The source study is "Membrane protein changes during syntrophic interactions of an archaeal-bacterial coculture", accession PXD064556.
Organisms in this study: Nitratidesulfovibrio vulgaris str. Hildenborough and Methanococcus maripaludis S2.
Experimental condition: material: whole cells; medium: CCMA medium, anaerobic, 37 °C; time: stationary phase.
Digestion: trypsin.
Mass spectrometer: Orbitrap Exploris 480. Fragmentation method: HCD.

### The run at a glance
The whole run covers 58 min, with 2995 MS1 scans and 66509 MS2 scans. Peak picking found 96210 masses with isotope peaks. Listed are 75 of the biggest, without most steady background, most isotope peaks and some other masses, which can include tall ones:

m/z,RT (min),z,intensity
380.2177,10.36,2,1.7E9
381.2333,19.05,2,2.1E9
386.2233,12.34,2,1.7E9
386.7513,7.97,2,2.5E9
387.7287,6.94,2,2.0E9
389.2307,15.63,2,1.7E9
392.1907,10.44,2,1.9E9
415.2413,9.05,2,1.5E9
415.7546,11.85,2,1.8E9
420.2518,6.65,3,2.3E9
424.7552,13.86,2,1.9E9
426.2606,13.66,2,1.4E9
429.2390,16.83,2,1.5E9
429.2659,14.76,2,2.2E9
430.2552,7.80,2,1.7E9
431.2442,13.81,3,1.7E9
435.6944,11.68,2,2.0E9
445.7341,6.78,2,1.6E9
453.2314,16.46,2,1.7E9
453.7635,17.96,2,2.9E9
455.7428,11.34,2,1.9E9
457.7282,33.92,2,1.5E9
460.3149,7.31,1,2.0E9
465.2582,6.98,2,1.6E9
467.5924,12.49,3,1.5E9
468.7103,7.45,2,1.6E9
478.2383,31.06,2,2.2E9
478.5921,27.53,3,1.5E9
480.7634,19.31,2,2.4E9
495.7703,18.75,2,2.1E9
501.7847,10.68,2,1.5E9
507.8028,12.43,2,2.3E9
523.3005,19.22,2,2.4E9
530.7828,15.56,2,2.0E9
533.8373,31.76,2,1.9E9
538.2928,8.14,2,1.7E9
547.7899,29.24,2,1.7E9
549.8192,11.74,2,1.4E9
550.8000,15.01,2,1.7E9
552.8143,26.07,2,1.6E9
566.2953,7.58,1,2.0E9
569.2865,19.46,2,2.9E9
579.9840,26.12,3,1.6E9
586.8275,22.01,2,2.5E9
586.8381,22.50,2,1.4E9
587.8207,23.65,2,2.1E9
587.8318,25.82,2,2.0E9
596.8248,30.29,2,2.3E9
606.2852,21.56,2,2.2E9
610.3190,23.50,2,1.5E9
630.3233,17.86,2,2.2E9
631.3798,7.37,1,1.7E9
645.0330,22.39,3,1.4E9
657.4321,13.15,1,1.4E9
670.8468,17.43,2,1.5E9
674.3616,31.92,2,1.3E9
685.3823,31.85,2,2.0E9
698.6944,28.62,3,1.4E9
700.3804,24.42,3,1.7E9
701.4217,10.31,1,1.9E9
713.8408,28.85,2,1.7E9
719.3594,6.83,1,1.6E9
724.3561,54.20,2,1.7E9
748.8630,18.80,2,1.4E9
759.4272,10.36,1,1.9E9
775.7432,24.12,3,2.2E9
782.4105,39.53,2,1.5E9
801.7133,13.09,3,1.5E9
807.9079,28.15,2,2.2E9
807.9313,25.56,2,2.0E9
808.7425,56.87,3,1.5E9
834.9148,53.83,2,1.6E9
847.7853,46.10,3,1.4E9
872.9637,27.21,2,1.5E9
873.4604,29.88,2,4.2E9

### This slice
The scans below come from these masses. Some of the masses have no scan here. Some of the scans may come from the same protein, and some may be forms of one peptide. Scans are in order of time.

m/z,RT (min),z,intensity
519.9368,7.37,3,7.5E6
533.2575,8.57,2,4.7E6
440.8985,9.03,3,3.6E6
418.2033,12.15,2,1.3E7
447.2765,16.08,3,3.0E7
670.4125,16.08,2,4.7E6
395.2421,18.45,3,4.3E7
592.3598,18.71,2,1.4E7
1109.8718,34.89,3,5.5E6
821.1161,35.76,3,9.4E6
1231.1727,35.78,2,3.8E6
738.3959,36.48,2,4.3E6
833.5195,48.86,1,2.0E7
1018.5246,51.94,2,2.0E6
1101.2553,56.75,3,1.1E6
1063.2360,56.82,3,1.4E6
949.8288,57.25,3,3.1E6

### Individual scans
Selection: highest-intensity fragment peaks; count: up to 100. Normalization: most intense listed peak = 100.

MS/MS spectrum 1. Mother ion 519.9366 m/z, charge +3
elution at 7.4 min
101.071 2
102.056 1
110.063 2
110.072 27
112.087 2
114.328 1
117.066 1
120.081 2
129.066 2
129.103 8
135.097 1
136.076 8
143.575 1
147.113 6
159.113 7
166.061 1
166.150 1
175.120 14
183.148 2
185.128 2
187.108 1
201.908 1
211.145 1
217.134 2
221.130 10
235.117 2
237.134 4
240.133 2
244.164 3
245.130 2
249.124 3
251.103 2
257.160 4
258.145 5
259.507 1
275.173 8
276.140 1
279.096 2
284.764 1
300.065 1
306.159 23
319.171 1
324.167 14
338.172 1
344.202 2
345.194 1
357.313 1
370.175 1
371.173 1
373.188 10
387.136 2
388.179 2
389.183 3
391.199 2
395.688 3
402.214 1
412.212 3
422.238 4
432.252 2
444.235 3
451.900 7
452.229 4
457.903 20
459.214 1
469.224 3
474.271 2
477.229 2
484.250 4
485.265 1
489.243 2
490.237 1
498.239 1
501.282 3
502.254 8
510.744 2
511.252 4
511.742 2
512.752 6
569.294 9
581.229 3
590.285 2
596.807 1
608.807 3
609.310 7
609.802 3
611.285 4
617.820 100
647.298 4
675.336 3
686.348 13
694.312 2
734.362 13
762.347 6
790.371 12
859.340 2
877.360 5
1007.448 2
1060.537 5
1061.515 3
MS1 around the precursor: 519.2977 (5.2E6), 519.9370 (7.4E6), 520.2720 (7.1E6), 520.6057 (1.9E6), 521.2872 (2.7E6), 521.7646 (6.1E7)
Interpreted peaks:
y1 +R	175.120
y5	611.285
y8^2+ +GER	477.229
y9^2+ +A	512.752
y10^2+ +L	569.294
y11^2+ +P	617.820
y11^3+	412.212
y12^2+ +H	686.348
y12^3+	457.903
b2 +SV	187.108
b3 +H	324.167
y11-H2O^2+	608.807
y11-NH3^2+	609.310
b3-H2O	306.159
a2	159.113
int(AG-CO)	101.071
int(AG)	129.066
int(PL-CO)	183.148
int(LA)	185.128
int(PL)	211.145
int(VH)	237.134
E immonium	102.056
H immonium	110.072
R-NH3 immonium	112.087
Possible identities:
- SVHPLAGERPSHDR (confidence 99%)

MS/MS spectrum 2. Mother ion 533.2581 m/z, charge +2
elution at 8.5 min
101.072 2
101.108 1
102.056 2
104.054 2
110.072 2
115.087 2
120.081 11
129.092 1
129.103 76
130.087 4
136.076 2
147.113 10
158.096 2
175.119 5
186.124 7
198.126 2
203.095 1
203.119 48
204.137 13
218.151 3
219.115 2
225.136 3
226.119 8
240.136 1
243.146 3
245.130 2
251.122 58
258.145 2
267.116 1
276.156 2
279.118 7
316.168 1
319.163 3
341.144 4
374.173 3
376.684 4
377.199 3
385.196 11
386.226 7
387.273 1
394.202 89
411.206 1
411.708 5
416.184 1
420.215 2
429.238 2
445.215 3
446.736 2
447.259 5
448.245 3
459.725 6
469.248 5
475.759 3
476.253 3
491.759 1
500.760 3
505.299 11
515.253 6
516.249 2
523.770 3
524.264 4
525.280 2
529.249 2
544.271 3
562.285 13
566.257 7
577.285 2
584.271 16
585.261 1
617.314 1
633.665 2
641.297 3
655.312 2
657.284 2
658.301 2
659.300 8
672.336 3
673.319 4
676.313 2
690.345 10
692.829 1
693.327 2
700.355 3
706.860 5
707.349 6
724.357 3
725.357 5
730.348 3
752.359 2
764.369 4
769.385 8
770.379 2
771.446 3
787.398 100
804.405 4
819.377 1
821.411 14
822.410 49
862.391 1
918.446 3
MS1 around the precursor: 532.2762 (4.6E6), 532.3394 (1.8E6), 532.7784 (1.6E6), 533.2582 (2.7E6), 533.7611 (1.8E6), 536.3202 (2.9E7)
Interpreted peaks:
y1 +K	147.113
y2 +G	204.137
y3 +D	319.163
y4 +K	447.259
y5 +D	562.285
y6 +Q	690.345
y7 +P	787.398
y7^2+	394.202
y8 +M	918.446
y8^2+	459.725
b2 +FM	279.118
y1-H2O	129.103
y1-NH3	130.087
y2-H2O	186.124
y5-H2O	544.271
y6-H2O	672.336
y6-NH3	673.319
y7-H2O	769.385
y7-NH3	770.379
y7-H2O^2+	385.196
a2	251.122
int(PQ-CO)	198.126
int(PQ)	226.119
int(PQD)	341.144
int(PQDKD)	584.271
int(PQDKDG)	641.297
Q immonium	101.072
K immonium	101.108
M immonium	104.054
F immonium	120.081
Possible identities:
- FMPQDKDGK (confidence 99%)
Probable co-eluting peptide: GGKPFEATEK (2+), giving b3 243.146, y2 276.156, y4 448.245, y5 577.285, y6 724.357, y7 821.411

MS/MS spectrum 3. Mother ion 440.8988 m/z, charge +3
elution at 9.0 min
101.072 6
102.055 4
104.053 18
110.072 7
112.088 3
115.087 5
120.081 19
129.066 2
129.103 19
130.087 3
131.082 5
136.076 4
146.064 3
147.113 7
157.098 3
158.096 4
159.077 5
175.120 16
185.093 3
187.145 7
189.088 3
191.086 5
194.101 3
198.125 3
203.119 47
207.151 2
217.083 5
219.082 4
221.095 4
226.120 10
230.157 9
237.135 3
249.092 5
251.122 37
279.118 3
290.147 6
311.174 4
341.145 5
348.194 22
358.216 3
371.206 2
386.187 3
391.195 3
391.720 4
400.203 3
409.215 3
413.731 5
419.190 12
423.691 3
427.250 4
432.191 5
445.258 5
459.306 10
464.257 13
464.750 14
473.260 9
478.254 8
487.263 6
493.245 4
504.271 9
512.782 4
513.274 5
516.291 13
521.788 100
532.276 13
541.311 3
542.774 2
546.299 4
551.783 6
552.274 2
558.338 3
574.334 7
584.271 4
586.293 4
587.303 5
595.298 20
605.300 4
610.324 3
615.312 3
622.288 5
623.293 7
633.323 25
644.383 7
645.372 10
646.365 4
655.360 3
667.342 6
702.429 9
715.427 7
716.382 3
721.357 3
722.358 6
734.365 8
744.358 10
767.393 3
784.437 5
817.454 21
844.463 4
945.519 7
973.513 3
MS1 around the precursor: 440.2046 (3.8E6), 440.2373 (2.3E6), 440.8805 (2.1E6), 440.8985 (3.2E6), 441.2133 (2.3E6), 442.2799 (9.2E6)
Compared with scan 2, the neutral mass is about 255.17 Da heavier. Shared peaks include that scan's b2. Moved by the same mass: that scan's y2 to 459.306 (y4 here), y3 to 574.334 (y5 here), y4 to 702.429 (y6 here), y5 to 817.454 (y7 here), y6 to 945.519 (y8 here).
Interpreted peaks:
y1 +R	175.120
y4 +GKV	459.306
y4^2+	230.157
y5 +D	574.334
y6 +K	702.429
y7 +D	817.454
y8 +Q	945.519
y8^2+	473.260
y9^2+ +P	521.788
y9^3+	348.194
y10^2+ +M	587.303
b2 +FM	279.118
y8-H2O^2+	464.257
y8-NH3^2+	464.750
y9-H2O^2+	512.782
y9-NH3^2+	513.274
a2	251.122
int(PQD)	341.145
int(PQDKD)	584.271
Q immonium	101.072
M immonium	104.053
R-NH3 immonium	112.088
F immonium	120.081
Possible identities:
- FMPQDKDGKVR (confidence 99%)

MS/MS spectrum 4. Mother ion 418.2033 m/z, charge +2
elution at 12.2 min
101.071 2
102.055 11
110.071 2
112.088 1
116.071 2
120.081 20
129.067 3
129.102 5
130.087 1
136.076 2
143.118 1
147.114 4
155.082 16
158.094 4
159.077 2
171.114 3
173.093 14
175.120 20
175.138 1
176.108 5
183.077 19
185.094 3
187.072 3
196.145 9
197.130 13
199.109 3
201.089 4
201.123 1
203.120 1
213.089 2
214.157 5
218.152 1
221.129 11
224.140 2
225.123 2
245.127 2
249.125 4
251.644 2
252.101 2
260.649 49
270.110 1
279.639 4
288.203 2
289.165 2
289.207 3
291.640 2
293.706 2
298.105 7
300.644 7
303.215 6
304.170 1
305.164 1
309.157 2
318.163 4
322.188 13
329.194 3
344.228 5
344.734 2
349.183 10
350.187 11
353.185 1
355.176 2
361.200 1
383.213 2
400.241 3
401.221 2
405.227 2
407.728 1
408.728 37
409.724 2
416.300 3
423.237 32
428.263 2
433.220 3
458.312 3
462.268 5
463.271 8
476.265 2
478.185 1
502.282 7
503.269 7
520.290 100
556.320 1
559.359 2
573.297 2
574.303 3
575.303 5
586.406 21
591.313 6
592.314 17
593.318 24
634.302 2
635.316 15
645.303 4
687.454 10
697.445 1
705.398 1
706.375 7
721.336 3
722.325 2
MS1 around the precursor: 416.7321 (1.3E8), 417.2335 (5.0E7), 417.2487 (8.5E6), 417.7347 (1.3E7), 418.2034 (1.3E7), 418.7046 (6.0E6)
Interpreted peaks:
y1 +R	175.120
y2 +F	322.188
y3 +T	423.237
y4 +P	520.290
y4^2+	260.649
y5 +D	635.316
y5^2+	318.163
b2 +EA	201.089
y1-NH3	158.094
y2-NH3	305.164
y3-H2O	405.227
y4-H2O	502.282
y4-H2O^2+	251.644
y5-H2O^2+	309.157
b2-H2O	183.077
b3-H2O	298.105
a1	102.055
a2	173.093
int(AD-CO)	159.077
int(PT-CO)	171.114
int(DP-CO)	185.094
int(AD)	187.072
int(PT)	199.109
int(DP)	213.089
int(TF-CO)	221.129
int(TF)	249.125
R-NH3 immonium	112.088
F immonium	120.081
Possible identities:
- EADPTFR (confidence 99%)

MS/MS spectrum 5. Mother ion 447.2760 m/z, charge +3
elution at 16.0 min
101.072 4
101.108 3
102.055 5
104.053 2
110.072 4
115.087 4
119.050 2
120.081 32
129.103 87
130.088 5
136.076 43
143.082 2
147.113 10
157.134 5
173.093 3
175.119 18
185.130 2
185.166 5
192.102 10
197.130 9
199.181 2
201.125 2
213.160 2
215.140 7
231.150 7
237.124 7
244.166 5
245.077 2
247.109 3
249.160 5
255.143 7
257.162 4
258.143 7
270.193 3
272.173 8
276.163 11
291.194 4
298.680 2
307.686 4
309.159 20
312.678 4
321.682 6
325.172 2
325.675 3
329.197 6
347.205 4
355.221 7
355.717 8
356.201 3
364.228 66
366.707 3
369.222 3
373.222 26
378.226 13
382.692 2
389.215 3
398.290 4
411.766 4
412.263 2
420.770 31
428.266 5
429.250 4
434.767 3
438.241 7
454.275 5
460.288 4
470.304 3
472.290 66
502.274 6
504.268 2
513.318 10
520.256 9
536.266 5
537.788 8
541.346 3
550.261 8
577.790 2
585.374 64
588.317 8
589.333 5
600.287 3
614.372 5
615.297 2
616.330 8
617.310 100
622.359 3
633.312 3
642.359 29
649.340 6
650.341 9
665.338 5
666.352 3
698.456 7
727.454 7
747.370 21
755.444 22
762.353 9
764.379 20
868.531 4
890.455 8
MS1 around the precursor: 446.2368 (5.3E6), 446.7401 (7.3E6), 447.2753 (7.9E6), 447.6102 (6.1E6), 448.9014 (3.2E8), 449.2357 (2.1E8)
Interpreted peaks:
y1 +R	175.119
y2 +P	272.173
y3 +T	373.222
y4 +V	472.290
y5 +L	585.374
y6 +I	698.456
b2 +RL	270.193
b3 +K	398.290
b4 +D	513.318
b4^2+	257.162
b5 +E	642.359
b5^2+	321.682
b6 +I	755.444
b6^2+	378.226
b7 +L	868.531
b7^2+	434.767
y2-NH3	255.143
y4-H2O	454.275
b5-H2O^2+	312.678
b6-H2O^2+	369.222
a6	727.454
K immonium	101.108
E immonium	102.055
Possible identities:
- RLKDEILVTPR (confidence 99%)
Probable co-eluting peptide: YTALKEELDEK (3+), giving y1 147.113, y4 504.268, y5 633.312, y6 762.353, y7 890.455

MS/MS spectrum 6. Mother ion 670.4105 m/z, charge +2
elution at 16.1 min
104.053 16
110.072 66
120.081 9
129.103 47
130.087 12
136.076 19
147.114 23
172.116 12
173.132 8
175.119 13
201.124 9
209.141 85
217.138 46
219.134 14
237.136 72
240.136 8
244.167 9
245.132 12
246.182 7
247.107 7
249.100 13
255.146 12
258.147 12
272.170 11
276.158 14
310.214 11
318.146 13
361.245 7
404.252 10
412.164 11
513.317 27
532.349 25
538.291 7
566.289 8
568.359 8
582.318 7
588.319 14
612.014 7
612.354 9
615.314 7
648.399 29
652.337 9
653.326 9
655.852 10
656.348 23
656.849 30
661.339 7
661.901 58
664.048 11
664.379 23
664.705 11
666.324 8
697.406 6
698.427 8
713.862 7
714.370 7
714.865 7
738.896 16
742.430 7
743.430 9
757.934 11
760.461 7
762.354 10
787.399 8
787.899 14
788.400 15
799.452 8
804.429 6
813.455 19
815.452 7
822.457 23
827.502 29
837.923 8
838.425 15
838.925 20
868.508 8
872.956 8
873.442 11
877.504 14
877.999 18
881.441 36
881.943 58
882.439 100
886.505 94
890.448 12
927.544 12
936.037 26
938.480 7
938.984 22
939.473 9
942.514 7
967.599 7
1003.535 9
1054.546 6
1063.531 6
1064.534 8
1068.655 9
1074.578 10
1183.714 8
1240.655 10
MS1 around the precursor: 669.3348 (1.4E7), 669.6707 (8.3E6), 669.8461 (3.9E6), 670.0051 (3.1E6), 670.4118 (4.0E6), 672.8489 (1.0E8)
The same neutral mass as scan 5, at another charge and at about the same time. Shared peaks include scan 5's b4, y1 and y2.
Interpreted peaks:
y1 +R	175.119
y2 +P	272.170
y7	827.502
y8 +D	942.514
y10 +LK	1183.714
b4	513.317
b8	967.599
b9 +T	1068.655
y2-NH3	255.146
p-NH3^2+	661.901
Possible identities:
- RLKDEILVTPR (confidence 90%)
Probable co-eluting peptide: YTALKEELDEK (2+), giving y1 147.114, y2 276.158, y6 762.354, y7 890.448, y8 1003.535, b9 1063.531, y9 1074.578

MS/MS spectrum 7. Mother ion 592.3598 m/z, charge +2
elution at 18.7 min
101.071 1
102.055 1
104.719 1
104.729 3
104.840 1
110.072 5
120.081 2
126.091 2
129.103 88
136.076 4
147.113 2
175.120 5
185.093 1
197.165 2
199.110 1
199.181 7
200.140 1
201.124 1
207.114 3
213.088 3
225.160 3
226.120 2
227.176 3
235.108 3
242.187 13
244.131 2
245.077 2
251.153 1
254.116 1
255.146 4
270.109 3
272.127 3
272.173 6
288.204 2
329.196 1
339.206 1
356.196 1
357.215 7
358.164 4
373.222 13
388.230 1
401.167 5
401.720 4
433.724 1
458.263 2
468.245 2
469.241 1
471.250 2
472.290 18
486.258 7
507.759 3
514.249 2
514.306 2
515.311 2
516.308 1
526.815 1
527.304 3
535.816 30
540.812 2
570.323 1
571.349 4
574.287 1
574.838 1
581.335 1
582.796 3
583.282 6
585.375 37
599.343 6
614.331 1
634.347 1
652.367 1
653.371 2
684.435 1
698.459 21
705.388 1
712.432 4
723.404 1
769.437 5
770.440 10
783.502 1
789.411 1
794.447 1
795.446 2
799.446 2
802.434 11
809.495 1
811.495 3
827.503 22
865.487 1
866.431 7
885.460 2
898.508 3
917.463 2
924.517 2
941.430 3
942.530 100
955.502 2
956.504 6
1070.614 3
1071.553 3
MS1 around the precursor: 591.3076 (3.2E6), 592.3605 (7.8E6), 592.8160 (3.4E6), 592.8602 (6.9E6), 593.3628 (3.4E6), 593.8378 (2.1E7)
Against scan 5, the neutral mass is about 156.10 Da lighter. The peaks in common include that scan's y1, y2, y3, y4, y5 and y6. Moved by the same mass: that scan's b3 to 242.187 (b2 here), b4 to 357.215 (b3 here), b5 to 486.258 (b4 here), b6 to 599.343 (b5 here), b7 to 712.432 (b6 here).
Interpreted peaks:
y1 +R	175.120
y2 +P	272.173
y3 +T	373.222
y4 +V	472.290
y5 +L	585.375
y6 +I	698.459
y7 +E	827.503
y8 +D	942.530
y9^2+ +K	535.816
b2 +LK	242.187
b3 +D	357.215
b4 +E	486.258
b5 +I	599.343
b6 +L	712.432
b7 +V	811.495
y2-NH3	255.146
y3-NH3	356.196
y7-H2O	809.495
y8-H2O	924.517
y9-H2O^2+	526.815
y9-NH3^2+	527.304
b2-NH3	225.160
b3-H2O	339.206
b4-H2O	468.245
b5-H2O	581.335
a4	458.263
a5	571.349
a6	684.435
a7	783.502
int(TP)	199.110
int(VT)	201.124
int(KD)	244.131
int(DE)	245.077
int(DEI)	358.164
int(DEIL)	471.250
E immonium	102.055
Possible identities:
- LKDEILVTPR (confidence 99%)
Probable co-eluting peptide: IIADPNAVVNR (2+), giving b2 227.176, y3 388.230, y7 769.437, b8 794.447, y9 955.502

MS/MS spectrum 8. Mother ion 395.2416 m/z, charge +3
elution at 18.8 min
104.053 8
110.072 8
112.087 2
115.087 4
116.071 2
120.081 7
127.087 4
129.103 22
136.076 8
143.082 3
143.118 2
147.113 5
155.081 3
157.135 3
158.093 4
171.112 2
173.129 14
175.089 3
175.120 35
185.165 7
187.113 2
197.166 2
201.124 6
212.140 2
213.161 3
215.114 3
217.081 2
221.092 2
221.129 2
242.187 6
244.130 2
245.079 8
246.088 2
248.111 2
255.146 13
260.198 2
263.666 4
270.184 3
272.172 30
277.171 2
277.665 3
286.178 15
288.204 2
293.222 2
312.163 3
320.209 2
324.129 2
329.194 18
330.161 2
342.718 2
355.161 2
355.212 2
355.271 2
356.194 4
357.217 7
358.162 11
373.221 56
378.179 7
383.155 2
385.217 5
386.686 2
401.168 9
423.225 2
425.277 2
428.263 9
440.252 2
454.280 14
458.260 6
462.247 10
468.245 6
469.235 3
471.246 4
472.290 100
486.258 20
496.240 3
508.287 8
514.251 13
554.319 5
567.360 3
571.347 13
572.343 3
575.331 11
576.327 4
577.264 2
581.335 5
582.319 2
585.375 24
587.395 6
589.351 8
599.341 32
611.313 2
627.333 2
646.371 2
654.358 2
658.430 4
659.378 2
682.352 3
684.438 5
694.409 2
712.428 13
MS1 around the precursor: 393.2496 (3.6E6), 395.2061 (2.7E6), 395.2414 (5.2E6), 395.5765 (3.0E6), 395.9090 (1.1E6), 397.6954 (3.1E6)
Same neutral mass as scan 7, in a different charge state and at about the same time. Recurring here: scan 7's b4, b5, b6, y1, y2, y3, y4 and y5.
Interpreted peaks:
y1 +R	175.120
y2 +P	272.172
y3 +T	373.221
y3^2+	187.113
y4 +V	472.290
y5 +L	585.375
b2 +LK	242.187
b3 +D	357.217
b4 +E	486.258
b5 +I	599.341
b6 +L	712.428
y1-NH3	158.093
y2-NH3	255.146
y3-H2O	355.212
y3-NH3	356.194
y4-H2O	454.280
y5-H2O	567.360
b4-H2O	468.245
b4-NH3	469.235
b5-H2O	581.335
b5-NH3	582.319
a4	458.260
a5	571.347
int(VT-CO)	173.129
int(LV-CO)	185.165
int(VT)	201.124
int(LV)	213.161
int(DE-CO)	217.081
int(KD)	244.130
int(DE)	245.079
int(DEI)	358.162
int(DEIL)	471.246
R-NH3 immonium	112.087
Possible identities:
- LKDEILVTPR (confidence 95%)

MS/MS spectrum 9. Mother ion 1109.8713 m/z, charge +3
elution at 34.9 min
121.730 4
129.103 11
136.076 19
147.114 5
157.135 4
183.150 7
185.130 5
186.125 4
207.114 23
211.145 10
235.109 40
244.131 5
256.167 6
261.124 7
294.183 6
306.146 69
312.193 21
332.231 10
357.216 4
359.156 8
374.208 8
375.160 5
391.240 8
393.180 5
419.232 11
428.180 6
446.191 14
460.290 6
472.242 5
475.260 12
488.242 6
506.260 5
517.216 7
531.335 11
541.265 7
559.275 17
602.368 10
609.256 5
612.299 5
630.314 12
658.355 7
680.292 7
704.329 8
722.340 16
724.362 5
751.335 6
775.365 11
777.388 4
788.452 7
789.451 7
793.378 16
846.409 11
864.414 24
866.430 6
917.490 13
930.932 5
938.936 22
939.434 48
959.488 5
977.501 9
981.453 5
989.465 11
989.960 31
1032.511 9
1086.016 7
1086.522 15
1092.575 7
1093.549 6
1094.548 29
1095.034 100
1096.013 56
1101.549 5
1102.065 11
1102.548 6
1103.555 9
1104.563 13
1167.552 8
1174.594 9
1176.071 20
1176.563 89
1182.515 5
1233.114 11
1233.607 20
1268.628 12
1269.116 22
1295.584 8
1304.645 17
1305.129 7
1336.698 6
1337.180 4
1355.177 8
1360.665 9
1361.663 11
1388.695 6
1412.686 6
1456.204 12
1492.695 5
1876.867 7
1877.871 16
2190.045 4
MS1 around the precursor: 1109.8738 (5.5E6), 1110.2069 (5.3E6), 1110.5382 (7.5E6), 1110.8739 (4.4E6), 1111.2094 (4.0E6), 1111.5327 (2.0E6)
Interpreted peaks: none
Possible identities: no reliable match

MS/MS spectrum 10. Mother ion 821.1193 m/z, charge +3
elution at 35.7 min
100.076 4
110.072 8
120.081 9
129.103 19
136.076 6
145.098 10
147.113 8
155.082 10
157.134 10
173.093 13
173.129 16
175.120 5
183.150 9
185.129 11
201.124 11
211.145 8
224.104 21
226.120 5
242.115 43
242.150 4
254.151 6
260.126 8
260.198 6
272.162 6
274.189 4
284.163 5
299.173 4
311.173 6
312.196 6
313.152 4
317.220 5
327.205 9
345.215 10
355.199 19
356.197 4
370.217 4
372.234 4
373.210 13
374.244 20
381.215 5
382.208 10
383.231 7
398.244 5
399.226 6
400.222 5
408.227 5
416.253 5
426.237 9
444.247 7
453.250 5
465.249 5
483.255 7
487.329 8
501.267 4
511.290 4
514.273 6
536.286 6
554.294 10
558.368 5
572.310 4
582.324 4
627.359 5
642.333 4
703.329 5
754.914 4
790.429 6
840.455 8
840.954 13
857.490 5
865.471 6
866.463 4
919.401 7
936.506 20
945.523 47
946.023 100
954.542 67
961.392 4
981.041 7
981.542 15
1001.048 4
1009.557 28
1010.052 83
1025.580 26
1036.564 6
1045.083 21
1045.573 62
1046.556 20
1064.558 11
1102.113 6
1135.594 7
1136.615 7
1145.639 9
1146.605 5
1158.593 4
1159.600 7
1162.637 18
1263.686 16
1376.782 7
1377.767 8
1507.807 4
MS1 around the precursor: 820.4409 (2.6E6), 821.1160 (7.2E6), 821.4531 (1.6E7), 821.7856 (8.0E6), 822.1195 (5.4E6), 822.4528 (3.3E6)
Interpreted peaks:
y1 +K	147.113
y2 +L	260.198
y3 +G	317.220
y4 +G	374.244
y5 +I	487.329
y6 +A	558.368
y10	857.490
y12 +AP	1025.580
y13 +H	1162.637
y14 +T	1263.686
y15 +L	1376.782
y18^2+ +TAM	840.455
y20^2+ +PI	945.523
y21^2+ +A	981.041
y22^2+ +G	1009.557
y23^2+ +A	1045.083
b2 +AT	173.093
b3 +S	260.126
b4 +L	373.210
b5 +A	444.247
b6 +G	501.267
b7 +A	572.310
b11	954.542
b16	1507.807
y1-H2O	129.103
y22-NH3^2+	1001.048
y23-NH3^2+	1036.564
y25-NH3^2+	1136.615
b2-H2O	155.082
b3-H2O	242.115
b4-H2O	355.199
b5-H2O	426.237
b6-H2O	483.255
b7-H2O	554.294
b10-H2O	865.471
b11-H2O	936.506
b24-NH3^2+	1064.558
a2	145.098
a4	345.215
a5	416.253
int(LA-CO)	157.134
int(SL-CO)	173.129
int(PI-CO)	183.150
int(LA)	185.129
int(SL)	201.124
int(PI)	211.145
int(GAP)	226.120
int(LAG)	242.150
int(SLA-H2O)	254.151
int(SLA)	272.162
int(AIGG)	299.173
int(PIT)	312.196
int(APIT)	383.231
int(PITAM)	514.273
int(PITAML)	627.359
H immonium	110.072
y18^2+ 13C	840.954
y20^2+ 13C	946.023
y21^2+ 13C	981.542
Possible identities:
- ATSLAGAPITAMLTHAPGNGAAIGGLK (confidence 99%)

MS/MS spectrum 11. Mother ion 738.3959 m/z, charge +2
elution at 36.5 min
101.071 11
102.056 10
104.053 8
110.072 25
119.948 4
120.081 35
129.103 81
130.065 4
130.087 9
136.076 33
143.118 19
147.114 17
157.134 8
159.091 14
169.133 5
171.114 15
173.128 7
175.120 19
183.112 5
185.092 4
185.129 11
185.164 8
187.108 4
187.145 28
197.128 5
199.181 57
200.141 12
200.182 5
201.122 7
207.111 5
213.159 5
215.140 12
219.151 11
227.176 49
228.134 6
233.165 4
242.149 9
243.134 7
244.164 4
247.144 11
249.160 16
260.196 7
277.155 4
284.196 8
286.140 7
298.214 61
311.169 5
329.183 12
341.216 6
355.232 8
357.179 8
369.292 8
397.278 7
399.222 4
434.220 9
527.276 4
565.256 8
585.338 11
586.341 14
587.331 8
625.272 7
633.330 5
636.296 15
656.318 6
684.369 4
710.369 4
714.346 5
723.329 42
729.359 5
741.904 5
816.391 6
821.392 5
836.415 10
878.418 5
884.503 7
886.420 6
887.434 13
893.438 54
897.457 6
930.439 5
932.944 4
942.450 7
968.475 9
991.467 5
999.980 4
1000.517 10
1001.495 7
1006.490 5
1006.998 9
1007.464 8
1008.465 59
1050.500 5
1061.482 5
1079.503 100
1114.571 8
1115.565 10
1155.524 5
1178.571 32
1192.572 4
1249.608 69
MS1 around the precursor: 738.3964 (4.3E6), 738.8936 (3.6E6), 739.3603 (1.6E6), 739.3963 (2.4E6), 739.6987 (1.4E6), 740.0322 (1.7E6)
Interpreted peaks:
y1 +R	175.120
y3 +MQ	434.220
y4 +M	565.256
y5 +A	636.296
y6 +S	723.329
y7 +L	836.415
y8 +G	893.438
y9 +D	1008.465
y10 +A	1079.503
y11 +V	1178.571
y12 +A	1249.608
b2 +II	227.176
b3 +A	298.214
y10-H2O	1061.482
a2	199.181
int(AV-CO)	143.118
int(IA-CO)	157.134
int(AV)	171.114
int(LS-CO)	173.128
int(LS-H2O)	183.112
int(IA)	185.129
int(LS)	201.122
int(AVA)	242.149
int(IAV)	284.196
int(VAD)	286.140
int(GLSA)	329.183
int(AVAD)	357.179
Q immonium	101.071
M immonium	104.053
a2 13C	200.182
Possible identities:
- IIAVADGLSAMMQR (confidence 99%)

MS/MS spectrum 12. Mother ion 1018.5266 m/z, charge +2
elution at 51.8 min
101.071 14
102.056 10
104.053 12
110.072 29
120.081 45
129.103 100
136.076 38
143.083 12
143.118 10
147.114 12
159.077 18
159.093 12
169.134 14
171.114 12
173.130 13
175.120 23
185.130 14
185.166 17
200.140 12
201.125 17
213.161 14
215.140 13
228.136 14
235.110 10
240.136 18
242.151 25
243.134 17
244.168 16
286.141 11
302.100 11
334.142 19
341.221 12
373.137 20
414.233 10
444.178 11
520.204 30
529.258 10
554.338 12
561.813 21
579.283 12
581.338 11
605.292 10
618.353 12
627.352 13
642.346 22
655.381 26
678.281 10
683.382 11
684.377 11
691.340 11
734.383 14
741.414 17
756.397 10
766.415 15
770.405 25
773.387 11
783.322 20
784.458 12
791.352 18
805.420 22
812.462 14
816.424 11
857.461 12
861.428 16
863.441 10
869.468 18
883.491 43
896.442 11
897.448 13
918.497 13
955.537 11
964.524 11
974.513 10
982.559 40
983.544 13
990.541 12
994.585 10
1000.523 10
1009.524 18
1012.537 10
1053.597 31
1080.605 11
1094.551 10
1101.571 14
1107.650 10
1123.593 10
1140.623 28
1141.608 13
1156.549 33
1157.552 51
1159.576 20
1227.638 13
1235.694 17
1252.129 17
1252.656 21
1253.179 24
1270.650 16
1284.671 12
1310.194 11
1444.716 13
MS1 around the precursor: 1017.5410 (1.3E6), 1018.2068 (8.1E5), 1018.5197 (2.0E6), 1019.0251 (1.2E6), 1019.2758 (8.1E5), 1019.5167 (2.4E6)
Interpreted peaks:
y8	783.322
b2 +IQ	242.151
b6	655.381
b7 +D	770.405
b8 +I	883.491
b9 +V	982.559
b10 +A	1053.597
b11 +S	1140.623
b12^2+ +I	627.352
b11-NH3	1123.593
b11-H2O^2+	561.813
b12-H2O	1235.694
b12-H2O^2+	618.353
p-H2O^2+	1009.524
int(DAV)	286.141
int(DAD)	302.100
int(FAD)	334.142
int(ADAD)	373.137
int(KDAV)	414.233
Q immonium	101.071
F immonium	120.081
Possible identities:
- IQKDAVDIVASIFADADASS (confidence 90%)

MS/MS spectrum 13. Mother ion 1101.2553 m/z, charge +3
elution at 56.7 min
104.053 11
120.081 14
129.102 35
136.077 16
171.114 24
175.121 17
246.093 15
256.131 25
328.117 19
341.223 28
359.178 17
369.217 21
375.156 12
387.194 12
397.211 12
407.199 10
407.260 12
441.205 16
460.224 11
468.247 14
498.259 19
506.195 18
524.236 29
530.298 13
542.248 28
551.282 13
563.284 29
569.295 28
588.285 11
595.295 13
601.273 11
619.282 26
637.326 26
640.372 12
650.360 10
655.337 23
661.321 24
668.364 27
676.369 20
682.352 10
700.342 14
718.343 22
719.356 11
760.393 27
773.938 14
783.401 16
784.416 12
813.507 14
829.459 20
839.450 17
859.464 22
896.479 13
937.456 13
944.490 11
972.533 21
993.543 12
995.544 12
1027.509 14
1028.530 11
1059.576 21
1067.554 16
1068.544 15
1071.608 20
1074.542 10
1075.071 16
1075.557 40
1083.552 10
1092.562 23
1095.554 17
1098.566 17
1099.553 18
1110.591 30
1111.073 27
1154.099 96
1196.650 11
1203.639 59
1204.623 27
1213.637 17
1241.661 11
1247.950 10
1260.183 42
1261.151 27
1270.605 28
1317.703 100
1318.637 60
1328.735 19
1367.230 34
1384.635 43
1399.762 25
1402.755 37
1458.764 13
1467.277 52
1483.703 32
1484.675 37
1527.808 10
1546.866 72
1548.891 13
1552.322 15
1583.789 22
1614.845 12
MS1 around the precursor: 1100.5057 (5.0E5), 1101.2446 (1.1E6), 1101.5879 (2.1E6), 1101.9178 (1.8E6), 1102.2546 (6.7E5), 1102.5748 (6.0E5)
Interpreted peaks:
y1 +R	175.121
y8	813.507
y8^2+	407.260
y10 +MD	1059.576
y10^2+	530.298
y16^2+	829.459
y19^2+ +VND	993.543
y20^2+ +Y	1075.071
y21^2+ +A	1110.591
y22^2+ +S	1154.099
y23^2+ +V	1203.639
y24^2+ +L	1260.183
y25^2+ +D	1317.703
y26^2+ +V	1367.230
y27^2+ +A	1402.755
y28^2+ +E	1467.277
y30^2+ +GI	1552.322
b3 +TPG	256.131
b4 +I	369.217
b5 +E	498.259
b6 +A	569.295
b7 +V	668.364
b8 +D	783.401
b9 +L	896.479
b10 +V	995.544
y15-NH3	1527.808
y28-NH3^2+	1458.764
b6-H2O	551.282
b7-H2O	650.360
a2	171.114
a4	341.223
a7	640.372
p-NH3^3+	1095.554
int(DLAS)	387.194
int(PGIE)	397.211
int(PGIEA)	468.247
M immonium	104.053
Y immonium	136.077
Possible identities:
- TPGIEAVDLVSAYVNDLASVLDMDAIRGAGLR (confidence 90%)

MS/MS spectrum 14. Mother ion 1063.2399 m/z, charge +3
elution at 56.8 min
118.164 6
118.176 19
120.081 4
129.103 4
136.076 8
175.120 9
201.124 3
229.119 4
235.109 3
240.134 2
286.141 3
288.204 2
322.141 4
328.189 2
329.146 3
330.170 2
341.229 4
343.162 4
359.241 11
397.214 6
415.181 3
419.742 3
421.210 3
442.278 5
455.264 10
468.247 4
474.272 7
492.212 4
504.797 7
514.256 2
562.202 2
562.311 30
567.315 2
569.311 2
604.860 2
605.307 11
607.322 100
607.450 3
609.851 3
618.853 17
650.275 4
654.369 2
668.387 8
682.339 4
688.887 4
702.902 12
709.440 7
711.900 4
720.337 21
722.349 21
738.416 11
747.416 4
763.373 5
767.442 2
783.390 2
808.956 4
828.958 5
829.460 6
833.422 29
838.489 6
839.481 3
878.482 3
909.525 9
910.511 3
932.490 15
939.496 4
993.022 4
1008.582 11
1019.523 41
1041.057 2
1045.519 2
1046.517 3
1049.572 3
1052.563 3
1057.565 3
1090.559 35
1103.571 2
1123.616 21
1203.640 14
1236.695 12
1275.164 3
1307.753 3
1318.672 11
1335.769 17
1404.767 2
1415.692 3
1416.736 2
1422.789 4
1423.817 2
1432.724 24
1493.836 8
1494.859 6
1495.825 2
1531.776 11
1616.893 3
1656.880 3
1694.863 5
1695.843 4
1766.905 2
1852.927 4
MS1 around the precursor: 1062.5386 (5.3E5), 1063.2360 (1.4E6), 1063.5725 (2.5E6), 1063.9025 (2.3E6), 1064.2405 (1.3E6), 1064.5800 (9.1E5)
Interpreted peaks:
y1 +R	175.120
y2 +I	288.204
y3 +A	359.241
y4 +D	474.272
y5 +M	605.307
y6 +D	720.337
y7 +L	833.422
y8 +V	932.490
y9 +S	1019.523
y10 +A	1090.559
y11 +L	1203.640
y12 +D	1318.672
y13 +N	1432.724
y14 +V	1531.776
y15 +Y	1694.863
y17 +SA	1852.927
b3 +ALR	341.229
b4 +T	442.278
b7 +PGI	709.440
b8 +E	838.489
b8^2+	419.742
b9 +A	909.525
b9^2+	455.264
b10 +V	1008.582
b10^2+	504.797
b11 +D	1123.616
b11^2+	562.311
b12 +L	1236.695
b12^2+	618.853
b13 +V	1335.769
b13^2+	668.387
b14 +S	1422.789
b14^2+	711.900
b15 +A	1493.836
b15^2+	747.416
b16 +Y	1656.880
b16^2+	828.958
b17^2+ +V	878.482
b19^2+ +ND	993.022
b20^2+ +L	1049.572
y4-NH3^2+	229.119
y13-NH3	1415.692
b12-H2O^2+	609.851
b14-H2O	1404.767
b14-H2O^2+	702.902
b15-H2O^2+	738.416
b20-NH3^2+	1041.057
p-NH3^3+	1057.565
int(AY)	235.109
int(AVD)	286.141
int(SAY)	322.141
int(VDL)	328.189
int(VND)	329.146
int(NDL)	343.162
int(EAVD)	415.181
int(VSAY)	421.210
int(PGIEA)	468.247
int(YVND)	492.212
int(PGIEAV)	567.315
Y immonium	136.076
b16^2+ 13C	829.460
Possible identities:
- ALRTPGIEAVDLVSAYVNDLASVLDMDAIR (confidence 99%)

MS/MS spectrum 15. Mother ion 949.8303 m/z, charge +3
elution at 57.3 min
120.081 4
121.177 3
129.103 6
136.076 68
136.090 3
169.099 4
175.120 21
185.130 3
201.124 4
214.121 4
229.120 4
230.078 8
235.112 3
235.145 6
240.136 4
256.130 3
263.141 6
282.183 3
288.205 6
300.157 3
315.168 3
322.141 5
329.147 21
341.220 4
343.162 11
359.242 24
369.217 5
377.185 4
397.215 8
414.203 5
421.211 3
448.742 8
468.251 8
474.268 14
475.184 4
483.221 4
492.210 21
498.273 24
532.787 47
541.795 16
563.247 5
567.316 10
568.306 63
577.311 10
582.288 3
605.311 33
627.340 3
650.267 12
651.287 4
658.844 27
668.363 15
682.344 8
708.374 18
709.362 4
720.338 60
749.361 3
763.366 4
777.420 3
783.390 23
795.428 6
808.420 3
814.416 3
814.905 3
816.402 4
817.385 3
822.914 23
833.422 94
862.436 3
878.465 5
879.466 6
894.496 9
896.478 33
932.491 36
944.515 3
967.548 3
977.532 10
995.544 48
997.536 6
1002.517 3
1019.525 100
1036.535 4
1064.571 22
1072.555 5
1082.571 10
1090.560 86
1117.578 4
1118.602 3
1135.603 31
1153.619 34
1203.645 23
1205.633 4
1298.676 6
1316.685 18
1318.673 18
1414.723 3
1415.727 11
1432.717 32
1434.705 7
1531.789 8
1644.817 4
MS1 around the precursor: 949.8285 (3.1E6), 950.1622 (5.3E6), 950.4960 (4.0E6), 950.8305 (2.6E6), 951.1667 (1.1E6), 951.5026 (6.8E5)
Against scan 14, the neutral mass is about 340.23 Da lighter. Shared peaks include that scan's y7, y8, y9, y10, y11, y12, y13 and y14. Shifted by that mass: scan 14's b7 to 369.217 (b4 here), b10 to 668.363 (b7 here), b11 to 783.390 (b8 here), b12 to 896.478 (b9 here), b13 to 995.544 (b10 here).
Interpreted peaks:
y1 +R	175.120
y2 +I	288.205
y3 +A	359.242
y4 +D	474.268
y5 +M	605.311
y6 +D	720.338
y7 +L	833.422
y8 +V	932.491
y9 +S	1019.525
y10 +A	1090.560
y11 +L	1203.645
y12 +D	1318.673
y13 +N	1432.717
y14 +V	1531.789
b3 +TPG	256.130
b4 +I	369.217
b7 +EAV	668.363
b8 +D	783.390
b9 +L	896.478
b10 +V	995.544
b11 +S	1082.571
b12 +A	1153.619
b13 +Y	1316.685
b16 +VND	1644.817
y7-NH3	816.402
y10-H2O	1072.555
b9-H2O	878.465
b10-H2O	977.532
b11-H2O	1064.571
b12-H2O	1135.603
b13-H2O	1298.676
a4	341.220
a10	967.548
int(LA)	185.130
int(DL-CO)	201.124
int(VN)	214.121
int(DL)	229.120
int(ND)	230.078
int(YV-CO)	235.145
int(YV)	263.141
int(GIE)	300.157
int(SAY)	322.141
int(VND)	329.147
int(NDL)	343.162
int(YVN)	377.185
int(NDLA)	414.203
int(VSAY)	421.211
int(PGIEA)	468.251
int(LDMD)	475.184
int(YVND)	492.210
int(PGIEAV)	567.316
Y immonium	136.076
Possible identities:
- TPGIEAVDLVSAYVNDLASVLDMDAIR (confidence 80%)
- PTGIEAVDLVSAYVNDLASVLDMDAIR (confidence 20%)

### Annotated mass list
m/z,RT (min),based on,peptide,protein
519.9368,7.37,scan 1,SVHPLAGERPSHDR,pgm
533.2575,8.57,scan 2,FMPQDKDGK,pgm
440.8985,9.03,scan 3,FMPQDKDGKVR,pgm
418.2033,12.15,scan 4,EADPTFR,pgm
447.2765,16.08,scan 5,RLKDEILVTPR,paaK-3
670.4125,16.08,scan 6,RLKDEILVTPR,paaK-3
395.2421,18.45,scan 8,LKDEILVTPR,paaK-3
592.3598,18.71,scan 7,LKDEILVTPR,paaK-3
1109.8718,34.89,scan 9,unknown,-
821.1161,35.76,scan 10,ATSLAGAPITAMLTHAPGNGAAIGGLK,pgm
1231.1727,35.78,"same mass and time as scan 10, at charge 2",ATSLAGAPITAMLTHAPGNGAAIGGLK,pgm
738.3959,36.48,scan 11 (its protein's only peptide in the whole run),IIAVADGLSAMMQR,HD domain protein (Q726I4) (rests on one peptide)
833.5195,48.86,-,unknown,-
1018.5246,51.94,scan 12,IQKDAVDIVASIFADADASS,pgm
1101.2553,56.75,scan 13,TPGIEAVDLVSAYVNDLASVLDMDAIRGAGLR,pgm
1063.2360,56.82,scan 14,ALRTPGIEAVDLVSAYVNDLASVLDMDAIR,pgm
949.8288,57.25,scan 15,TPGIEAVDLVSAYVNDLASVLDMDAIR (uncertain),"pgm, if the peptide is right"

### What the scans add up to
- Scans 1, 2, 3, 4, 10, 12, 13 and 14: 8 peptides of Phosphoglucomutase, alpha-D-glucose phosphate-specific (pgm, Q72C56, Nitratidesulfovibrio vulgaris). These scans cover residues 2-15, 197-231, 262-279, 471-497 and 532-551 of its 551 residues. Scan 15 may belong here too.
- Scans 5, 6, 7 and 8: 2 peptides of Phenylacetate-coenzyme A ligase (paaK-3, Q727W9, Nitratidesulfovibrio vulgaris). These scans cover residues 396-406 of its 432 residues.